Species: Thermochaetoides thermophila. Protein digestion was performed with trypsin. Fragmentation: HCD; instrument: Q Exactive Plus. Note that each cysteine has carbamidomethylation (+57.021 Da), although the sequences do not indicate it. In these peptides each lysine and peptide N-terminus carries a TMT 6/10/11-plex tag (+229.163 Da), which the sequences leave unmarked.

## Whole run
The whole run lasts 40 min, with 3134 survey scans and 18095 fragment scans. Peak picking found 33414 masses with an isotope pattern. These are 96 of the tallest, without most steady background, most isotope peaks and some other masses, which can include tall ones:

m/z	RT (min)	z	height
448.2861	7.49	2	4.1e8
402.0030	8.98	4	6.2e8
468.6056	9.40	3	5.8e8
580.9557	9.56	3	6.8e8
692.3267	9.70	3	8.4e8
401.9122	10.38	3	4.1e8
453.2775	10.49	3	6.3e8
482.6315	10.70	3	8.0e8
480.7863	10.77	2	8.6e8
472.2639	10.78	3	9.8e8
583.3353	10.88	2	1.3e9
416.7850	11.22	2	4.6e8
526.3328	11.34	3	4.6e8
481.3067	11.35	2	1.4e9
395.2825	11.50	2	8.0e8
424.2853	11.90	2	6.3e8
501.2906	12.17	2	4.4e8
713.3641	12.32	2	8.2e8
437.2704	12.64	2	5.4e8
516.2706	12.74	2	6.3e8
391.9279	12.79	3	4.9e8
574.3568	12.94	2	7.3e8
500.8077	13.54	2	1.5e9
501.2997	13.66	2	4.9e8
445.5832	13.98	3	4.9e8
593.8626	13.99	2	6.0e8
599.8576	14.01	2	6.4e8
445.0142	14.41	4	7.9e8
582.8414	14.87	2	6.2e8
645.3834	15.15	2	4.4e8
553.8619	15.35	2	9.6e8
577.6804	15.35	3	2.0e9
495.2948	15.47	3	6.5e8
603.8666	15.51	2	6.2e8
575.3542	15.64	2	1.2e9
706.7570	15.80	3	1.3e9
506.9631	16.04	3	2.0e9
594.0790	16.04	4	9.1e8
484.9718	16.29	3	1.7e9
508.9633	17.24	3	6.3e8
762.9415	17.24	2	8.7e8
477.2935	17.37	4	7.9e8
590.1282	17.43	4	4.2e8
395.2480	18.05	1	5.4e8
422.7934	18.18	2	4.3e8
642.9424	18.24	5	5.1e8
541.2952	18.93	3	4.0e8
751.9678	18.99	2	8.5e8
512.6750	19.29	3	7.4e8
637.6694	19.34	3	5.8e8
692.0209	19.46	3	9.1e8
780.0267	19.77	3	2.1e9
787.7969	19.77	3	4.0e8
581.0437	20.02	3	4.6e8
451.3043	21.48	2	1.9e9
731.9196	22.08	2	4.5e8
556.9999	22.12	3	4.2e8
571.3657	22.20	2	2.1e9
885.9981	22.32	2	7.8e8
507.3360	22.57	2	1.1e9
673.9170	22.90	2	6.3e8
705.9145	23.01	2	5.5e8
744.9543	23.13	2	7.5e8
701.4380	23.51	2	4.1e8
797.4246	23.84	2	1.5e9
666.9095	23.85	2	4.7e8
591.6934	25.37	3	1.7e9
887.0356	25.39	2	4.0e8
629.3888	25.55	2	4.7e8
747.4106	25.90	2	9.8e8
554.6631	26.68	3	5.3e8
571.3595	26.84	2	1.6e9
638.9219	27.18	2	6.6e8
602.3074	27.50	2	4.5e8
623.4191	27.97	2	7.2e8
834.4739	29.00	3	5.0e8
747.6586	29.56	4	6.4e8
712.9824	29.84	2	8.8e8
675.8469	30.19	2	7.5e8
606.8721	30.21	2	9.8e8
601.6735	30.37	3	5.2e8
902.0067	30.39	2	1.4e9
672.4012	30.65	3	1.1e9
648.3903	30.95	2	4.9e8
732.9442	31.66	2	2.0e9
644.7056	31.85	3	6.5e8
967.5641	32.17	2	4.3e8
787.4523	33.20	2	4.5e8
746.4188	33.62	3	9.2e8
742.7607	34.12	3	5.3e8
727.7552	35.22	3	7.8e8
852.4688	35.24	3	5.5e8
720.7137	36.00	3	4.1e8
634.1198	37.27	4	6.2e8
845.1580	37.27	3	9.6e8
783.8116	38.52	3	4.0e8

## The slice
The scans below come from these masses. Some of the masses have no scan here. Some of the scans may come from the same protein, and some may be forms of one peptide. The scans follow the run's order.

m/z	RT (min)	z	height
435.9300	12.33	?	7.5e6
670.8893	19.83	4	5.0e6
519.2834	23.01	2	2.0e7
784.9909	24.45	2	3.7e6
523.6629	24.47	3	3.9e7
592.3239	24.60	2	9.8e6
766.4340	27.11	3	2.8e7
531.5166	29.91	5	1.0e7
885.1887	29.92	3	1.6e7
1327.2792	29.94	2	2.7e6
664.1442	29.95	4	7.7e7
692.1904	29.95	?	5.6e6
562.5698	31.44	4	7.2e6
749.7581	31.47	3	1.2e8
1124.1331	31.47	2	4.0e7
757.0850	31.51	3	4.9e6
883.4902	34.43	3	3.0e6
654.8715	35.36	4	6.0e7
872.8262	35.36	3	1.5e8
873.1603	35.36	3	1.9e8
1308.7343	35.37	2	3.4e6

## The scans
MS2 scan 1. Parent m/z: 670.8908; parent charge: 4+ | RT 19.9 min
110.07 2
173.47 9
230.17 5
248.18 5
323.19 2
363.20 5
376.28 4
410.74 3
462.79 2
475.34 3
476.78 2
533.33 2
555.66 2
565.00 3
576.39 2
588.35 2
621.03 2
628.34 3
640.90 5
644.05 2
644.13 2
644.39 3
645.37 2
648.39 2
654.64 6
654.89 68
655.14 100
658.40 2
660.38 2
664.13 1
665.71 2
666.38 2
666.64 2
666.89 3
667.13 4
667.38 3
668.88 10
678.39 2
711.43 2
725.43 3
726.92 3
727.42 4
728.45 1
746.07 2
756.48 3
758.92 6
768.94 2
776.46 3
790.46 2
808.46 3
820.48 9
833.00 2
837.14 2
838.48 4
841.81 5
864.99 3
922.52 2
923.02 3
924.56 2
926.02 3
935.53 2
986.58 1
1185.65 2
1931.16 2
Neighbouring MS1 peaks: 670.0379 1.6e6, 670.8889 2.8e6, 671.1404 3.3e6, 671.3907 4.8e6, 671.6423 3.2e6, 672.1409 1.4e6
Best hit: CVRPPIIVGDISRPAPM(+15.99)TVK (prob. 99%)
Peak assignments: 376.28 y1 +K, 475.34 y2 +V, 576.39 y3 +T, 820.48 y5 +PM(+15.99), 410.74 y5++, 758.92 y12++, 808.46 y13++ +V, 864.99 y14++ +I, 645.37 b3 +CVR, 323.19 b3++, 476.78 b6++ +PPI, 533.33 b7++ +I, 668.88 b10++ +VGD, 725.43 b11++ +I, 768.94 b12++ +S, 565.00 b13+++ +R, 621.03 b15+++ +PA, 756.48 y5-CH4SO, 924.56 y7-CH4SO, 726.92 y12-CH4SO++, 776.46 y13-CH4SO++, 833.00 y14-CH4SO++, 628.34 b3-NH3, 363.20 b4-NH3++, 935.53 b6-NH3, 660.38 b10-NH3++, 838.48 b13-NH3++, 922.52 b15-NH3++, 654.89 prec-CH4SO++++, 666.38 prec-H2O++++, 666.64 prec-NH3++++, 230.17 whole tag, 655.14 prec-CH4SO++++ isotope, 666.89 prec-NH3++++ isotope, 727.42 y12-CH4SO++ isotope, 923.02 b15-NH3++ isotope

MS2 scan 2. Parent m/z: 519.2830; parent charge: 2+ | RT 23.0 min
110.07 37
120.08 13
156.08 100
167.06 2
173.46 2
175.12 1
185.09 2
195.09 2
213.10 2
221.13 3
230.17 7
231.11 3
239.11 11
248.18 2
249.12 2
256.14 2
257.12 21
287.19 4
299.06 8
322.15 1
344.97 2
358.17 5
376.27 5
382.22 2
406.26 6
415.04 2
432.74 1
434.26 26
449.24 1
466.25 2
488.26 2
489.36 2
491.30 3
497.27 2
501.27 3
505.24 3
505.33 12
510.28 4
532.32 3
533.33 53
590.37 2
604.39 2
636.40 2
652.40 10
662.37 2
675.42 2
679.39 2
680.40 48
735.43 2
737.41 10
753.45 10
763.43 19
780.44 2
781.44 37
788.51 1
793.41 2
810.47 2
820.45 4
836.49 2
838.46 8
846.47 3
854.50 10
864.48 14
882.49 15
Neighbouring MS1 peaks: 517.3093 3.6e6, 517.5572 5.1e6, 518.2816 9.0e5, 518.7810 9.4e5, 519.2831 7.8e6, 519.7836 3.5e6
Best hit: GFVFTTH (prob. 99%)
Peak assignments: 156.08 y1 +H, 257.12 y2 +T, 358.17 y3 +T, 505.24 y4 +F, 287.19 b1 +G, 434.26 b2 +F, 533.33 b3 +V, 680.40 b4 +F, 781.44 b5 +T, 882.49 b6 +T, 239.11 y2-H2O, 763.43 b5-H2O, 864.48 b6-H2O, 406.26 a2, 505.33 a3, 652.40 a4, 753.45 a5, 854.50 a6, 510.28 prec-H2O++, 221.13 int FT-CO, 231.11 int FT-H2O, 249.12 int FT, 110.07 immonium H, 120.08 immonium F, 230.17 whole tag

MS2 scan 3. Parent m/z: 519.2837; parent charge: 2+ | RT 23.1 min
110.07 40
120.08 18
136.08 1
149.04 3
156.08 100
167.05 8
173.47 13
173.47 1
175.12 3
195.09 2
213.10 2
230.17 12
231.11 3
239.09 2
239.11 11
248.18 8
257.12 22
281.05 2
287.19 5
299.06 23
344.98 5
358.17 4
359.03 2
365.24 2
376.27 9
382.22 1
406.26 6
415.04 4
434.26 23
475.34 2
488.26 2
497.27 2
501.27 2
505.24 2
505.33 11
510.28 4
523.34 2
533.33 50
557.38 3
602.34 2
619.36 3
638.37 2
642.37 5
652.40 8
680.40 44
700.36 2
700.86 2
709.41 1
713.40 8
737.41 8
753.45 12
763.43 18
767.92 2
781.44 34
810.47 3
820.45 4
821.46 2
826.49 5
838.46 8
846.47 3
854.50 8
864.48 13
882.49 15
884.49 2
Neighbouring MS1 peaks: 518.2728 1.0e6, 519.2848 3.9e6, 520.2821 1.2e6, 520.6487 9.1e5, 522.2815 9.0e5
Same precursor as scan 2 and at about the same time. The peaks in common include that scan's b3, b4, b5, b6, y1, y2, y3 and y4.
Best hit: GFVFTTH (prob. 99%)
Peak assignments: 156.08 y1 +H, 257.12 y2 +T, 358.17 y3 +T, 505.24 y4 +F, 287.19 b1 +G, 434.26 b2 +F, 533.33 b3 +V, 680.40 b4 +F, 781.44 b5 +T, 882.49 b6 +T, 239.11 y2-H2O, 763.43 b5-H2O, 864.48 b6-H2O, 406.26 a2, 505.33 a3, 652.40 a4, 753.45 a5, 854.50 a6, 510.28 prec-H2O++, 110.07 immonium H, 120.08 immonium F, 230.17 whole tag

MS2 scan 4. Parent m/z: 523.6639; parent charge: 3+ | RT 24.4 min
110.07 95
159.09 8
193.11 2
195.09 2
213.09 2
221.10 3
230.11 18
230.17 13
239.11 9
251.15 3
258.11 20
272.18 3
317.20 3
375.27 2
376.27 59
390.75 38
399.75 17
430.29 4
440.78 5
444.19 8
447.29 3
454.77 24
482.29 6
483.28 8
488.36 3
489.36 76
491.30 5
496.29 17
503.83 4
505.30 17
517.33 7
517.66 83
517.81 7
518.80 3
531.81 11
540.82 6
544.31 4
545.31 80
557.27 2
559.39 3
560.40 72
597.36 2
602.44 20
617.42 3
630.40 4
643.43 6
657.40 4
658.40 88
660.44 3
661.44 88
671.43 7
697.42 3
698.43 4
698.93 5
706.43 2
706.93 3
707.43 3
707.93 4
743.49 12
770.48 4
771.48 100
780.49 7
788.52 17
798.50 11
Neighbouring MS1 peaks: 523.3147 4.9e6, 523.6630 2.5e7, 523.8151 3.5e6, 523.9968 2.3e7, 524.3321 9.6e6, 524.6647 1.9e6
Best hit: SLDLLHTAIK (prob. 99%)
Peak assignments: 376.27 y1 +K, 489.36 y2 +I, 560.40 y3 +A, 661.44 y4 +T, 798.50 y5 +H, 399.75 y5++, 317.20 b1 +S, 430.29 b2 +L, 545.31 b3 +D, 658.40 b4 +L, 771.48 b5 +L, 454.77 b6++ +H, 505.30 b7++ +T, 540.82 b8++ +A, 597.36 b9++ +I, 643.43 y4-H2O, 780.49 y5-H2O, 390.75 y5-H2O++, 447.29 y6-H2O++, 503.83 y7-H2O++, 496.29 b7-H2O++, 531.81 b8-H2O++, 630.40 a4, 743.49 a5, 517.66 prec-H2O+++, 221.10 int HT-H2O, 239.11 int HT, 251.15 int LH, 110.07 immonium H, 230.17 whole tag

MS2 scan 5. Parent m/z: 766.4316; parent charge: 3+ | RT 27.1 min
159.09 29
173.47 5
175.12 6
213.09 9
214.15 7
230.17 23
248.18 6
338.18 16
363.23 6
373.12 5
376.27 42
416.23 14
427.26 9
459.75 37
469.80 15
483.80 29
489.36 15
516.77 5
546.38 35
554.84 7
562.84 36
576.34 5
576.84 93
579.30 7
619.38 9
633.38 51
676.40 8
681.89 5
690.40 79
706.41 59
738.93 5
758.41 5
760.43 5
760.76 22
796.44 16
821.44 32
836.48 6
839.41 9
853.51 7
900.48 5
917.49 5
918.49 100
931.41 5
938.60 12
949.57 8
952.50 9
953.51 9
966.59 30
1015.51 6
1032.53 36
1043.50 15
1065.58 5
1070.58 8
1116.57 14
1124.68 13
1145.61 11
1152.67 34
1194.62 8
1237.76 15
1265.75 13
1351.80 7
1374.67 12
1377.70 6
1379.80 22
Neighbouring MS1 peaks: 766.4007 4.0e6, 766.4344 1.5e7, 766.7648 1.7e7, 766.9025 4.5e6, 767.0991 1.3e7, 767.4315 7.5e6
Best hit: LRPEQLWINPDCGLK (prob. 99%)
Peak assignments: 376.27 y1 +K, 489.36 y2 +L, 546.38 y3 +G, 706.41 y4 +C, 821.44 y5 +D, 918.49 y6 +P, 459.75 y6++, 1032.53 y7 +N, 516.77 y7++, 1145.61 y8 +I, 363.23 b4++, 853.51 b5 +Q, 427.26 b5++, 966.59 b6 +L, 483.80 b6++, 1152.67 b7 +W, 576.84 b7++, 1265.75 b8 +I, 633.38 b8++, 1379.80 b9 +N, 690.40 b9++, 738.93 b10++ +P, 796.44 b11++ +D, 900.48 y6-H2O, 1015.51 y7-NH3, 836.48 b5-NH3, 949.57 b6-NH3, 681.89 b9-NH3++, 952.50 b14-H2O++, 938.60 a6, 1124.68 a7, 1237.76 a8, 1351.80 a9, 760.43 prec-H2O+++, 760.76 prec-NH3+++, 213.09 int PD, 373.12 int PDC, 159.09 immonium W, 230.17 whole tag

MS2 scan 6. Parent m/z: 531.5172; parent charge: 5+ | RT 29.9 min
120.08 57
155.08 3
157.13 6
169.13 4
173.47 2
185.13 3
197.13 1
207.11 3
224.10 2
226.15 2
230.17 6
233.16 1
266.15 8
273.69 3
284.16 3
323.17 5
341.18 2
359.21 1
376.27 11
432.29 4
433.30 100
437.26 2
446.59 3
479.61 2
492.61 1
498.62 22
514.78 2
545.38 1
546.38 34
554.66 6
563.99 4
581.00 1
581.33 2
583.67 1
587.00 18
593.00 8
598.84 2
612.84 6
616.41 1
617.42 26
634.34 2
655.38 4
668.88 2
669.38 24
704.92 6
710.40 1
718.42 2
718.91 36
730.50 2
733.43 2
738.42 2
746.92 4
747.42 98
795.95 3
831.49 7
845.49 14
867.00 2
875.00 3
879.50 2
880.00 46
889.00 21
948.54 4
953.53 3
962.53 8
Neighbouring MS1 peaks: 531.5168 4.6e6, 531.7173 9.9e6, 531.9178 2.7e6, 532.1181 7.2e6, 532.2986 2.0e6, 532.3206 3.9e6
Best hit: EAGFHTRPVLVGPVSFLALGK (prob. 99%)
Peak assignments: 376.27 y1 +K, 433.30 y2 +G, 546.38 y3 +L, 273.69 y3++, 617.42 y4 +A, 730.50 y5 +L, 359.21 b1 +E, 634.34 b4 +AGF, 514.78 b7++ +HTR, 612.84 b9++ +PV, 669.38 b10++ +L, 446.59 b10+++, 718.91 b11++ +V, 479.61 b11+++, 747.42 b12++ +G, 498.62 b12+++, 795.95 b13++ +P, 845.49 b14++ +V, 563.99 b14+++, 889.00 b15++ +S, 593.00 b15+++, 962.53 b16++ +F, 710.40 b11-NH3++, 738.42 b12-H2O++, 880.00 b15-H2O++, 953.53 b16-H2O++, 155.08 int GP, 157.13 int LA-CO, 169.13 int PV-CO, 185.13 int LA, 197.13 int PV, 266.15 int PVS-H2O, 284.16 int PVS, 341.18 int GPVS, 120.08 immonium F, 230.17 whole tag

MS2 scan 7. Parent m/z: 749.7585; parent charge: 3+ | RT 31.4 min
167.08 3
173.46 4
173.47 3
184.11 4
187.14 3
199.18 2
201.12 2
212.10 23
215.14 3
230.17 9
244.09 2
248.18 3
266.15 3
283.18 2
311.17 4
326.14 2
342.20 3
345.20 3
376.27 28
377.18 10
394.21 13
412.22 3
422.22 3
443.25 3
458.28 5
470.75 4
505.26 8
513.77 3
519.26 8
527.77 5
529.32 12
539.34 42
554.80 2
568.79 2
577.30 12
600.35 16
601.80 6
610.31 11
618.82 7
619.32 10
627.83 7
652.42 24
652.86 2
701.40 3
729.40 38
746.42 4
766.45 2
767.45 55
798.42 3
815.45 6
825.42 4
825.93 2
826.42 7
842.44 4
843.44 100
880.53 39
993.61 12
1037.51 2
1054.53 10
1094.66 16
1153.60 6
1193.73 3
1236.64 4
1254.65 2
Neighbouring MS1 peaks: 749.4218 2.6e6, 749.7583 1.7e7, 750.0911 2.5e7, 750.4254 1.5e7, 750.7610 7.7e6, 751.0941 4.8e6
Best hit: DIAAENPNVTLIDLYK (prob. 99%)
Peak assignments: 376.27 y1 +K, 539.34 y2 +Y, 652.42 y3 +L, 767.45 y4 +D, 880.53 y5 +I, 993.61 y6 +L, 1094.66 y7 +T, 1193.73 y8 +V, 345.20 b1 +D, 458.28 b2 +I, 529.32 b3 +A, 600.35 b4 +A, 729.40 b5 +E, 843.44 b6 +N, 1054.53 b8 +PN, 1153.60 b9 +V, 1254.65 b10 +T, 825.42 b6-H2O, 826.42 b6-NH3, 1037.51 b8-NH3, 1236.64 b10-H2O, 701.40 a5, 815.45 a6, 184.11 int NP-CO, 187.14 int TL-CO, 201.12 int VT, 212.10 int NP, 215.14 int TL, 244.09 int EN, 311.17 int PNV, 326.14 int NPN, 342.20 int LID, 412.22 int PNVT, 443.25 int TLID, 230.17 whole tag

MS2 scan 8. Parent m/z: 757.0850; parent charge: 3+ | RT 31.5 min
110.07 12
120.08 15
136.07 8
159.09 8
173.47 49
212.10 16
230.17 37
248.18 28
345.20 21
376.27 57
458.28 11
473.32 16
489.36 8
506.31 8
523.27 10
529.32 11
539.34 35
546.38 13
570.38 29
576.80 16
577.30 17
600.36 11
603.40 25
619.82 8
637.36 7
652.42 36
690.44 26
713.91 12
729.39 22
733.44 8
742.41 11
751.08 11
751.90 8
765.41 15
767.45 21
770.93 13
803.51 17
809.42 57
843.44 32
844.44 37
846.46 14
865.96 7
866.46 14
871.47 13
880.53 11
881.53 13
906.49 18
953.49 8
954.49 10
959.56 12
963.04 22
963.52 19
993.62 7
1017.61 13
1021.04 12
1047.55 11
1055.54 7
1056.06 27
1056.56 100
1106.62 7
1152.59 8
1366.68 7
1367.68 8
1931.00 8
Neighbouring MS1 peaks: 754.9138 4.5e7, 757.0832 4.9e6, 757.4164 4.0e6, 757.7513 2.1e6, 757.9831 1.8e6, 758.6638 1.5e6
Best hit: unknown

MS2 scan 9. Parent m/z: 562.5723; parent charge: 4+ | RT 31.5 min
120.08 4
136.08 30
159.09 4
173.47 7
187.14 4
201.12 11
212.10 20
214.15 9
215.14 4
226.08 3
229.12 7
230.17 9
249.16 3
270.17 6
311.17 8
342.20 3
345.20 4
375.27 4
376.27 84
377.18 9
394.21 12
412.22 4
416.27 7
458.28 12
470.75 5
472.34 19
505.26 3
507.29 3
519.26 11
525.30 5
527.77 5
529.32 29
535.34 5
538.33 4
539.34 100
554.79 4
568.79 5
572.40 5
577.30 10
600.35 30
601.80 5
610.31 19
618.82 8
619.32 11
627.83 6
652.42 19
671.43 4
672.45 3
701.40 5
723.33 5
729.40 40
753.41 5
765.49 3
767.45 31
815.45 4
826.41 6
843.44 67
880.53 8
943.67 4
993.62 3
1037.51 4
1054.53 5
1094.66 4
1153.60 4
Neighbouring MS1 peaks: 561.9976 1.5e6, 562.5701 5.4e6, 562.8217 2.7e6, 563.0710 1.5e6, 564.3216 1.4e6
The same neutral mass as scan 7, in a different charge state and at about the same time. Shared peaks include scan 7's b9, y1, y2, y3, y4, y5, y6 and y7.
Best hit: DIAAENPNVTLIDLYK (prob. 99%)
Peak assignments: 376.27 y1 +K, 539.34 y2 +Y, 270.17 y2++, 652.42 y3 +L, 767.45 y4 +D, 880.53 y5 +I, 993.62 y6 +L, 1094.66 y7 +T, 345.20 b1 +D, 458.28 b2 +I, 529.32 b3 +A, 600.35 b4 +A, 729.40 b5 +E, 843.44 b6 +N, 1054.53 b8 +PN, 1153.60 b9 +V, 815.45 y12-H2O++, 826.41 b6-NH3, 1037.51 b8-NH3, 701.40 a5, 187.14 int TL-CO, 201.12 int VT, 212.10 int NP, 215.14 int TL, 229.12 int ID, 311.17 int PNV, 342.20 int LID, 412.22 int PNVT, 525.30 int PNVTL, 136.08 immonium Y, 230.17 whole tag

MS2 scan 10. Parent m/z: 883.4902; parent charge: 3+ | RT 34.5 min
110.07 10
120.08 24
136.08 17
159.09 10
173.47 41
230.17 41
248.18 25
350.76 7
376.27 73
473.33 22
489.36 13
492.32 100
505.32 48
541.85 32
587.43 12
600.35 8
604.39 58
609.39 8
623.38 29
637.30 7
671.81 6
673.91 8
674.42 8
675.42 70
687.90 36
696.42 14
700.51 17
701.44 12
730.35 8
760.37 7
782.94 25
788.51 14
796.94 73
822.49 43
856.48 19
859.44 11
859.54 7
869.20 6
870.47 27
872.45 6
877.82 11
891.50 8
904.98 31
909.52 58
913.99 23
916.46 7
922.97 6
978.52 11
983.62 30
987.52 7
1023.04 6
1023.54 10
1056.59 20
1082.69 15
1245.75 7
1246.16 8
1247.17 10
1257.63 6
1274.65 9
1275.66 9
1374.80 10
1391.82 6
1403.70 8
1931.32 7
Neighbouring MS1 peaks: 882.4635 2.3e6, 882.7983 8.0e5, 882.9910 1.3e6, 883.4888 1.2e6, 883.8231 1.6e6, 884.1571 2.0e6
Best hit: KLPADVYEW(+31.99)FSFAVEK (prob. 90%)
Peak assignments: 376.27 y1 +K, 505.32 y2 +E, 604.39 y3 +V, 675.42 y4 +A, 822.49 y5 +F, 909.52 y6 +S, 1056.59 y7 +F, 1274.65 y8 +W(+31.99), 1403.70 y9 +E, 587.43 b1 +K, 700.51 b2 +L, 350.76 b2++, 983.62 b5 +PAD, 492.32 b5++, 1082.69 b6 +V, 541.85 b6++, 1245.75 b7 +Y, 623.38 b7++, 1374.80 b8 +E, 687.90 b8++, 796.94 b9++ +W(+31.99), 870.47 b10++ +F, 913.99 b11++ +S, 987.52 b12++ +F, 1023.04 b13++ +A, 1257.63 y8-NH3, 904.98 b11-H2O++, 978.52 b12-H2O++, 877.82 prec-NH3+++, 120.08 immonium F, 136.08 immonium Y, 159.09 immonium W, 230.17 whole tag, 1023.54 b13++ isotope, 1275.66 y8 isotope

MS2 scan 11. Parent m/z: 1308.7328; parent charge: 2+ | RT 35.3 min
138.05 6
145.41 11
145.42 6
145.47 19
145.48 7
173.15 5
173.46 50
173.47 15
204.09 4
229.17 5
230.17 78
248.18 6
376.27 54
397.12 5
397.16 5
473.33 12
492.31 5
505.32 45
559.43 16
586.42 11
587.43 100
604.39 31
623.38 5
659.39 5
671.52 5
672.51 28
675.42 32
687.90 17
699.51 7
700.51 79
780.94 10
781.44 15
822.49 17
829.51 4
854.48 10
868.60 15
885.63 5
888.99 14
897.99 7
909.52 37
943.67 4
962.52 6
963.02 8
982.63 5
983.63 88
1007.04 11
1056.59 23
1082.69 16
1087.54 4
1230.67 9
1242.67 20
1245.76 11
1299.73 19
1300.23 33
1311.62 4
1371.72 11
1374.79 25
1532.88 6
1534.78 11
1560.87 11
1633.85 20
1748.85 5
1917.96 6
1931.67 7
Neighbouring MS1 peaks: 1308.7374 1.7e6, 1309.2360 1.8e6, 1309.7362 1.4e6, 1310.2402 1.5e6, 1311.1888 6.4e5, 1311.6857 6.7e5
Relative to scan 10, the neutral mass is about 32.00 Da lighter. Shared peaks include scan 10's b8++, y1, y2, y3, y4, y5, y6 and y7. Shifted by that mass, divided by the ion's charge: scan 10's b9++ to 780.94, b10++ to 854.48, b11++ to 897.99, b13++ to 1007.04, y8 to 1242.67.
Best hit: KLPADVYEWFSFAVEK (prob. 99%)
Peak assignments: 376.27 y1 +K, 505.32 y2 +E, 604.39 y3 +V, 675.42 y4 +A, 822.49 y5 +F, 909.52 y6 +S, 1056.59 y7 +F, 1242.67 y8 +W, 1371.72 y9 +E, 1534.78 y10 +Y, 1633.85 y11 +V, 1748.85 y12 +D, 587.43 b1 +K, 700.51 b2 +L, 868.60 b4 +PA, 983.63 b5 +D, 1082.69 b6 +V, 1245.76 b7 +Y, 1374.79 b8 +E, 687.90 b8++, 1560.87 b9 +W, 780.94 b9++, 854.48 b10++ +F, 897.99 b11++ +S, 1007.04 b13++ +FA, 888.99 b11-H2O++, 962.52 b12-H2O++, 963.02 b12-NH3++, 559.43 a1, 672.51 a2, 1532.88 a9, 1299.73 prec-H2O++, 1300.23 prec-NH3++, 230.17 whole tag, 781.44 b9++ isotope

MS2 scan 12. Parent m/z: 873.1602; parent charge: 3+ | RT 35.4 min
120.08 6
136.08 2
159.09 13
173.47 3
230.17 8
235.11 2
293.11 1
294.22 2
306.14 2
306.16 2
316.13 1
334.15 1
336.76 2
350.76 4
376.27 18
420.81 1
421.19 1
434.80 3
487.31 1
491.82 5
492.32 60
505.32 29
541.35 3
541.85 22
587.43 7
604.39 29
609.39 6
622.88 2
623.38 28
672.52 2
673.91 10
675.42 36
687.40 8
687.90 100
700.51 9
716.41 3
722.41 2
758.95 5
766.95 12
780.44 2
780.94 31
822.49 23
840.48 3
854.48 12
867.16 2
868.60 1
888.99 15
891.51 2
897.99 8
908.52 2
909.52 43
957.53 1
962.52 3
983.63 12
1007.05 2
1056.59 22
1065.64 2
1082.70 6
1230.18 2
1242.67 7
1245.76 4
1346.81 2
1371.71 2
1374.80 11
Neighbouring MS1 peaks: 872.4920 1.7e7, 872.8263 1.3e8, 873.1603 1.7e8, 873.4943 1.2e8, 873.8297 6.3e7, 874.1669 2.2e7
Best hit: KLPADVYEWFSFAVEK with an M+1 precursor (prob. 99%)
Peak assignments: 376.27 y1 +K, 505.32 y2 +E, 604.39 y3 +V, 675.42 y4 +A, 822.49 y5 +F, 909.52 y6 +S, 1056.59 y7 +F, 1242.67 y8 +W, 1371.71 y9 +E, 587.43 b1 +K, 294.22 b1++, 700.51 b2 +L, 350.76 b2++, 868.60 b4 +PA, 434.80 b4++, 983.63 b5 +D, 492.32 b5++, 1082.70 b6 +V, 541.85 b6++, 1245.76 b7 +Y, 623.38 b7++, 1374.80 b8 +E, 687.90 b8++, 780.94 b9++ +W, 854.48 b10++ +F, 897.99 b11++ +S, 1007.05 b13++ +FA, 487.31 y2-H2O, 891.51 y6-H2O, 888.99 b11-H2O++, 962.52 b12-H2O++, 672.52 a2, 1346.81 a8, 867.16 prec-NH3+++, 235.11 int FS, 293.11 int YE, 306.14 int SFA, 306.16 int WF-CO, 316.13 int EW, 334.15 int WF, 421.19 int WFS, 120.08 immonium F, 136.08 immonium Y, 159.09 immonium W, 230.17 whole tag

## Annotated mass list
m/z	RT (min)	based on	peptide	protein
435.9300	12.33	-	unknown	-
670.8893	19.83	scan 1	CVRPPIIVGDISRPAPM(+15.99)TVK	5-methyltetrahydropteroyltriglutamate--homocysteine S-methyltransferase (G0S4R4)
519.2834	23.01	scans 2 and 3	GFVFTTH	5-methyltetrahydropteroyltriglutamate--homocysteine S-methyltransferase (G0S4R4)
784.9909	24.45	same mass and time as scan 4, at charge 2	SLDLLHTAIK	5-methyltetrahydropteroyltriglutamate--homocysteine S-methyltransferase (G0S4R4)
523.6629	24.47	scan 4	SLDLLHTAIK	5-methyltetrahydropteroyltriglutamate--homocysteine S-methyltransferase (G0S4R4)
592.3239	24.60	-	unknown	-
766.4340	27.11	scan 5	LRPEQLWINPDCGLK	5-methyltetrahydropteroyltriglutamate--homocysteine S-methyltransferase (G0S4R4)
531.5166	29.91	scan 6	EAGFHTRPVLVGPVSFLALGK	5-methyltetrahydropteroyltriglutamate--homocysteine S-methyltransferase (G0S4R4)
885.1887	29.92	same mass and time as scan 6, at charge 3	EAGFHTRPVLVGPVSFLALGK	5-methyltetrahydropteroyltriglutamate--homocysteine S-methyltransferase (G0S4R4)
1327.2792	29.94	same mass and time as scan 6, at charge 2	EAGFHTRPVLVGPVSFLALGK	5-methyltetrahydropteroyltriglutamate--homocysteine S-methyltransferase (G0S4R4)
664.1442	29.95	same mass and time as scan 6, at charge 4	EAGFHTRPVLVGPVSFLALGK	5-methyltetrahydropteroyltriglutamate--homocysteine S-methyltransferase (G0S4R4)
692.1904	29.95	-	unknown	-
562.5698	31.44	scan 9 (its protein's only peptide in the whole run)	DIAAENPNVTLIDLYK	SGNH hydrolase-type esterase domain-containing protein (G0S548) (rests on one peptide)
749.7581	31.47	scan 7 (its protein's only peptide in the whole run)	DIAAENPNVTLIDLYK	SGNH hydrolase-type esterase domain-containing protein (G0S548) (rests on one peptide)
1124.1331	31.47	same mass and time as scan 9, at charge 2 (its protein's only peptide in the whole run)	DIAAENPNVTLIDLYK	SGNH hydrolase-type esterase domain-containing protein (G0S548) (rests on one peptide)
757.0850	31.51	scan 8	unknown	-
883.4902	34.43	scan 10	KLPADVYEW(+31.99)FSFAVEK	5-methyltetrahydropteroyltriglutamate--homocysteine S-methyltransferase (G0S4R4)
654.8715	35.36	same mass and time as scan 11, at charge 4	KLPADVYEWFSFAVEK	5-methyltetrahydropteroyltriglutamate--homocysteine S-methyltransferase (G0S4R4)
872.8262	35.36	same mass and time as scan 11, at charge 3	KLPADVYEWFSFAVEK	5-methyltetrahydropteroyltriglutamate--homocysteine S-methyltransferase (G0S4R4)
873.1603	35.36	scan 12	KLPADVYEWFSFAVEK with an M+1 precursor	5-methyltetrahydropteroyltriglutamate--homocysteine S-methyltransferase (G0S4R4)
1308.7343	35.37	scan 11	KLPADVYEWFSFAVEK	5-methyltetrahydropteroyltriglutamate--homocysteine S-methyltransferase (G0S4R4)

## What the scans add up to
- Scans 1, 2, 3, 4, 5, 6, 10, 11 and 12: 6 peptides of 5-methyltetrahydropteroyltriglutamate--homocysteine S-methyltransferase (CTHT_0023250, G0S4R4, Chaetomium thermophilum). These scans cover residues 151-171, 309-318, 345-360, 510-516, 526-545 and 726-740 of its 769 residues.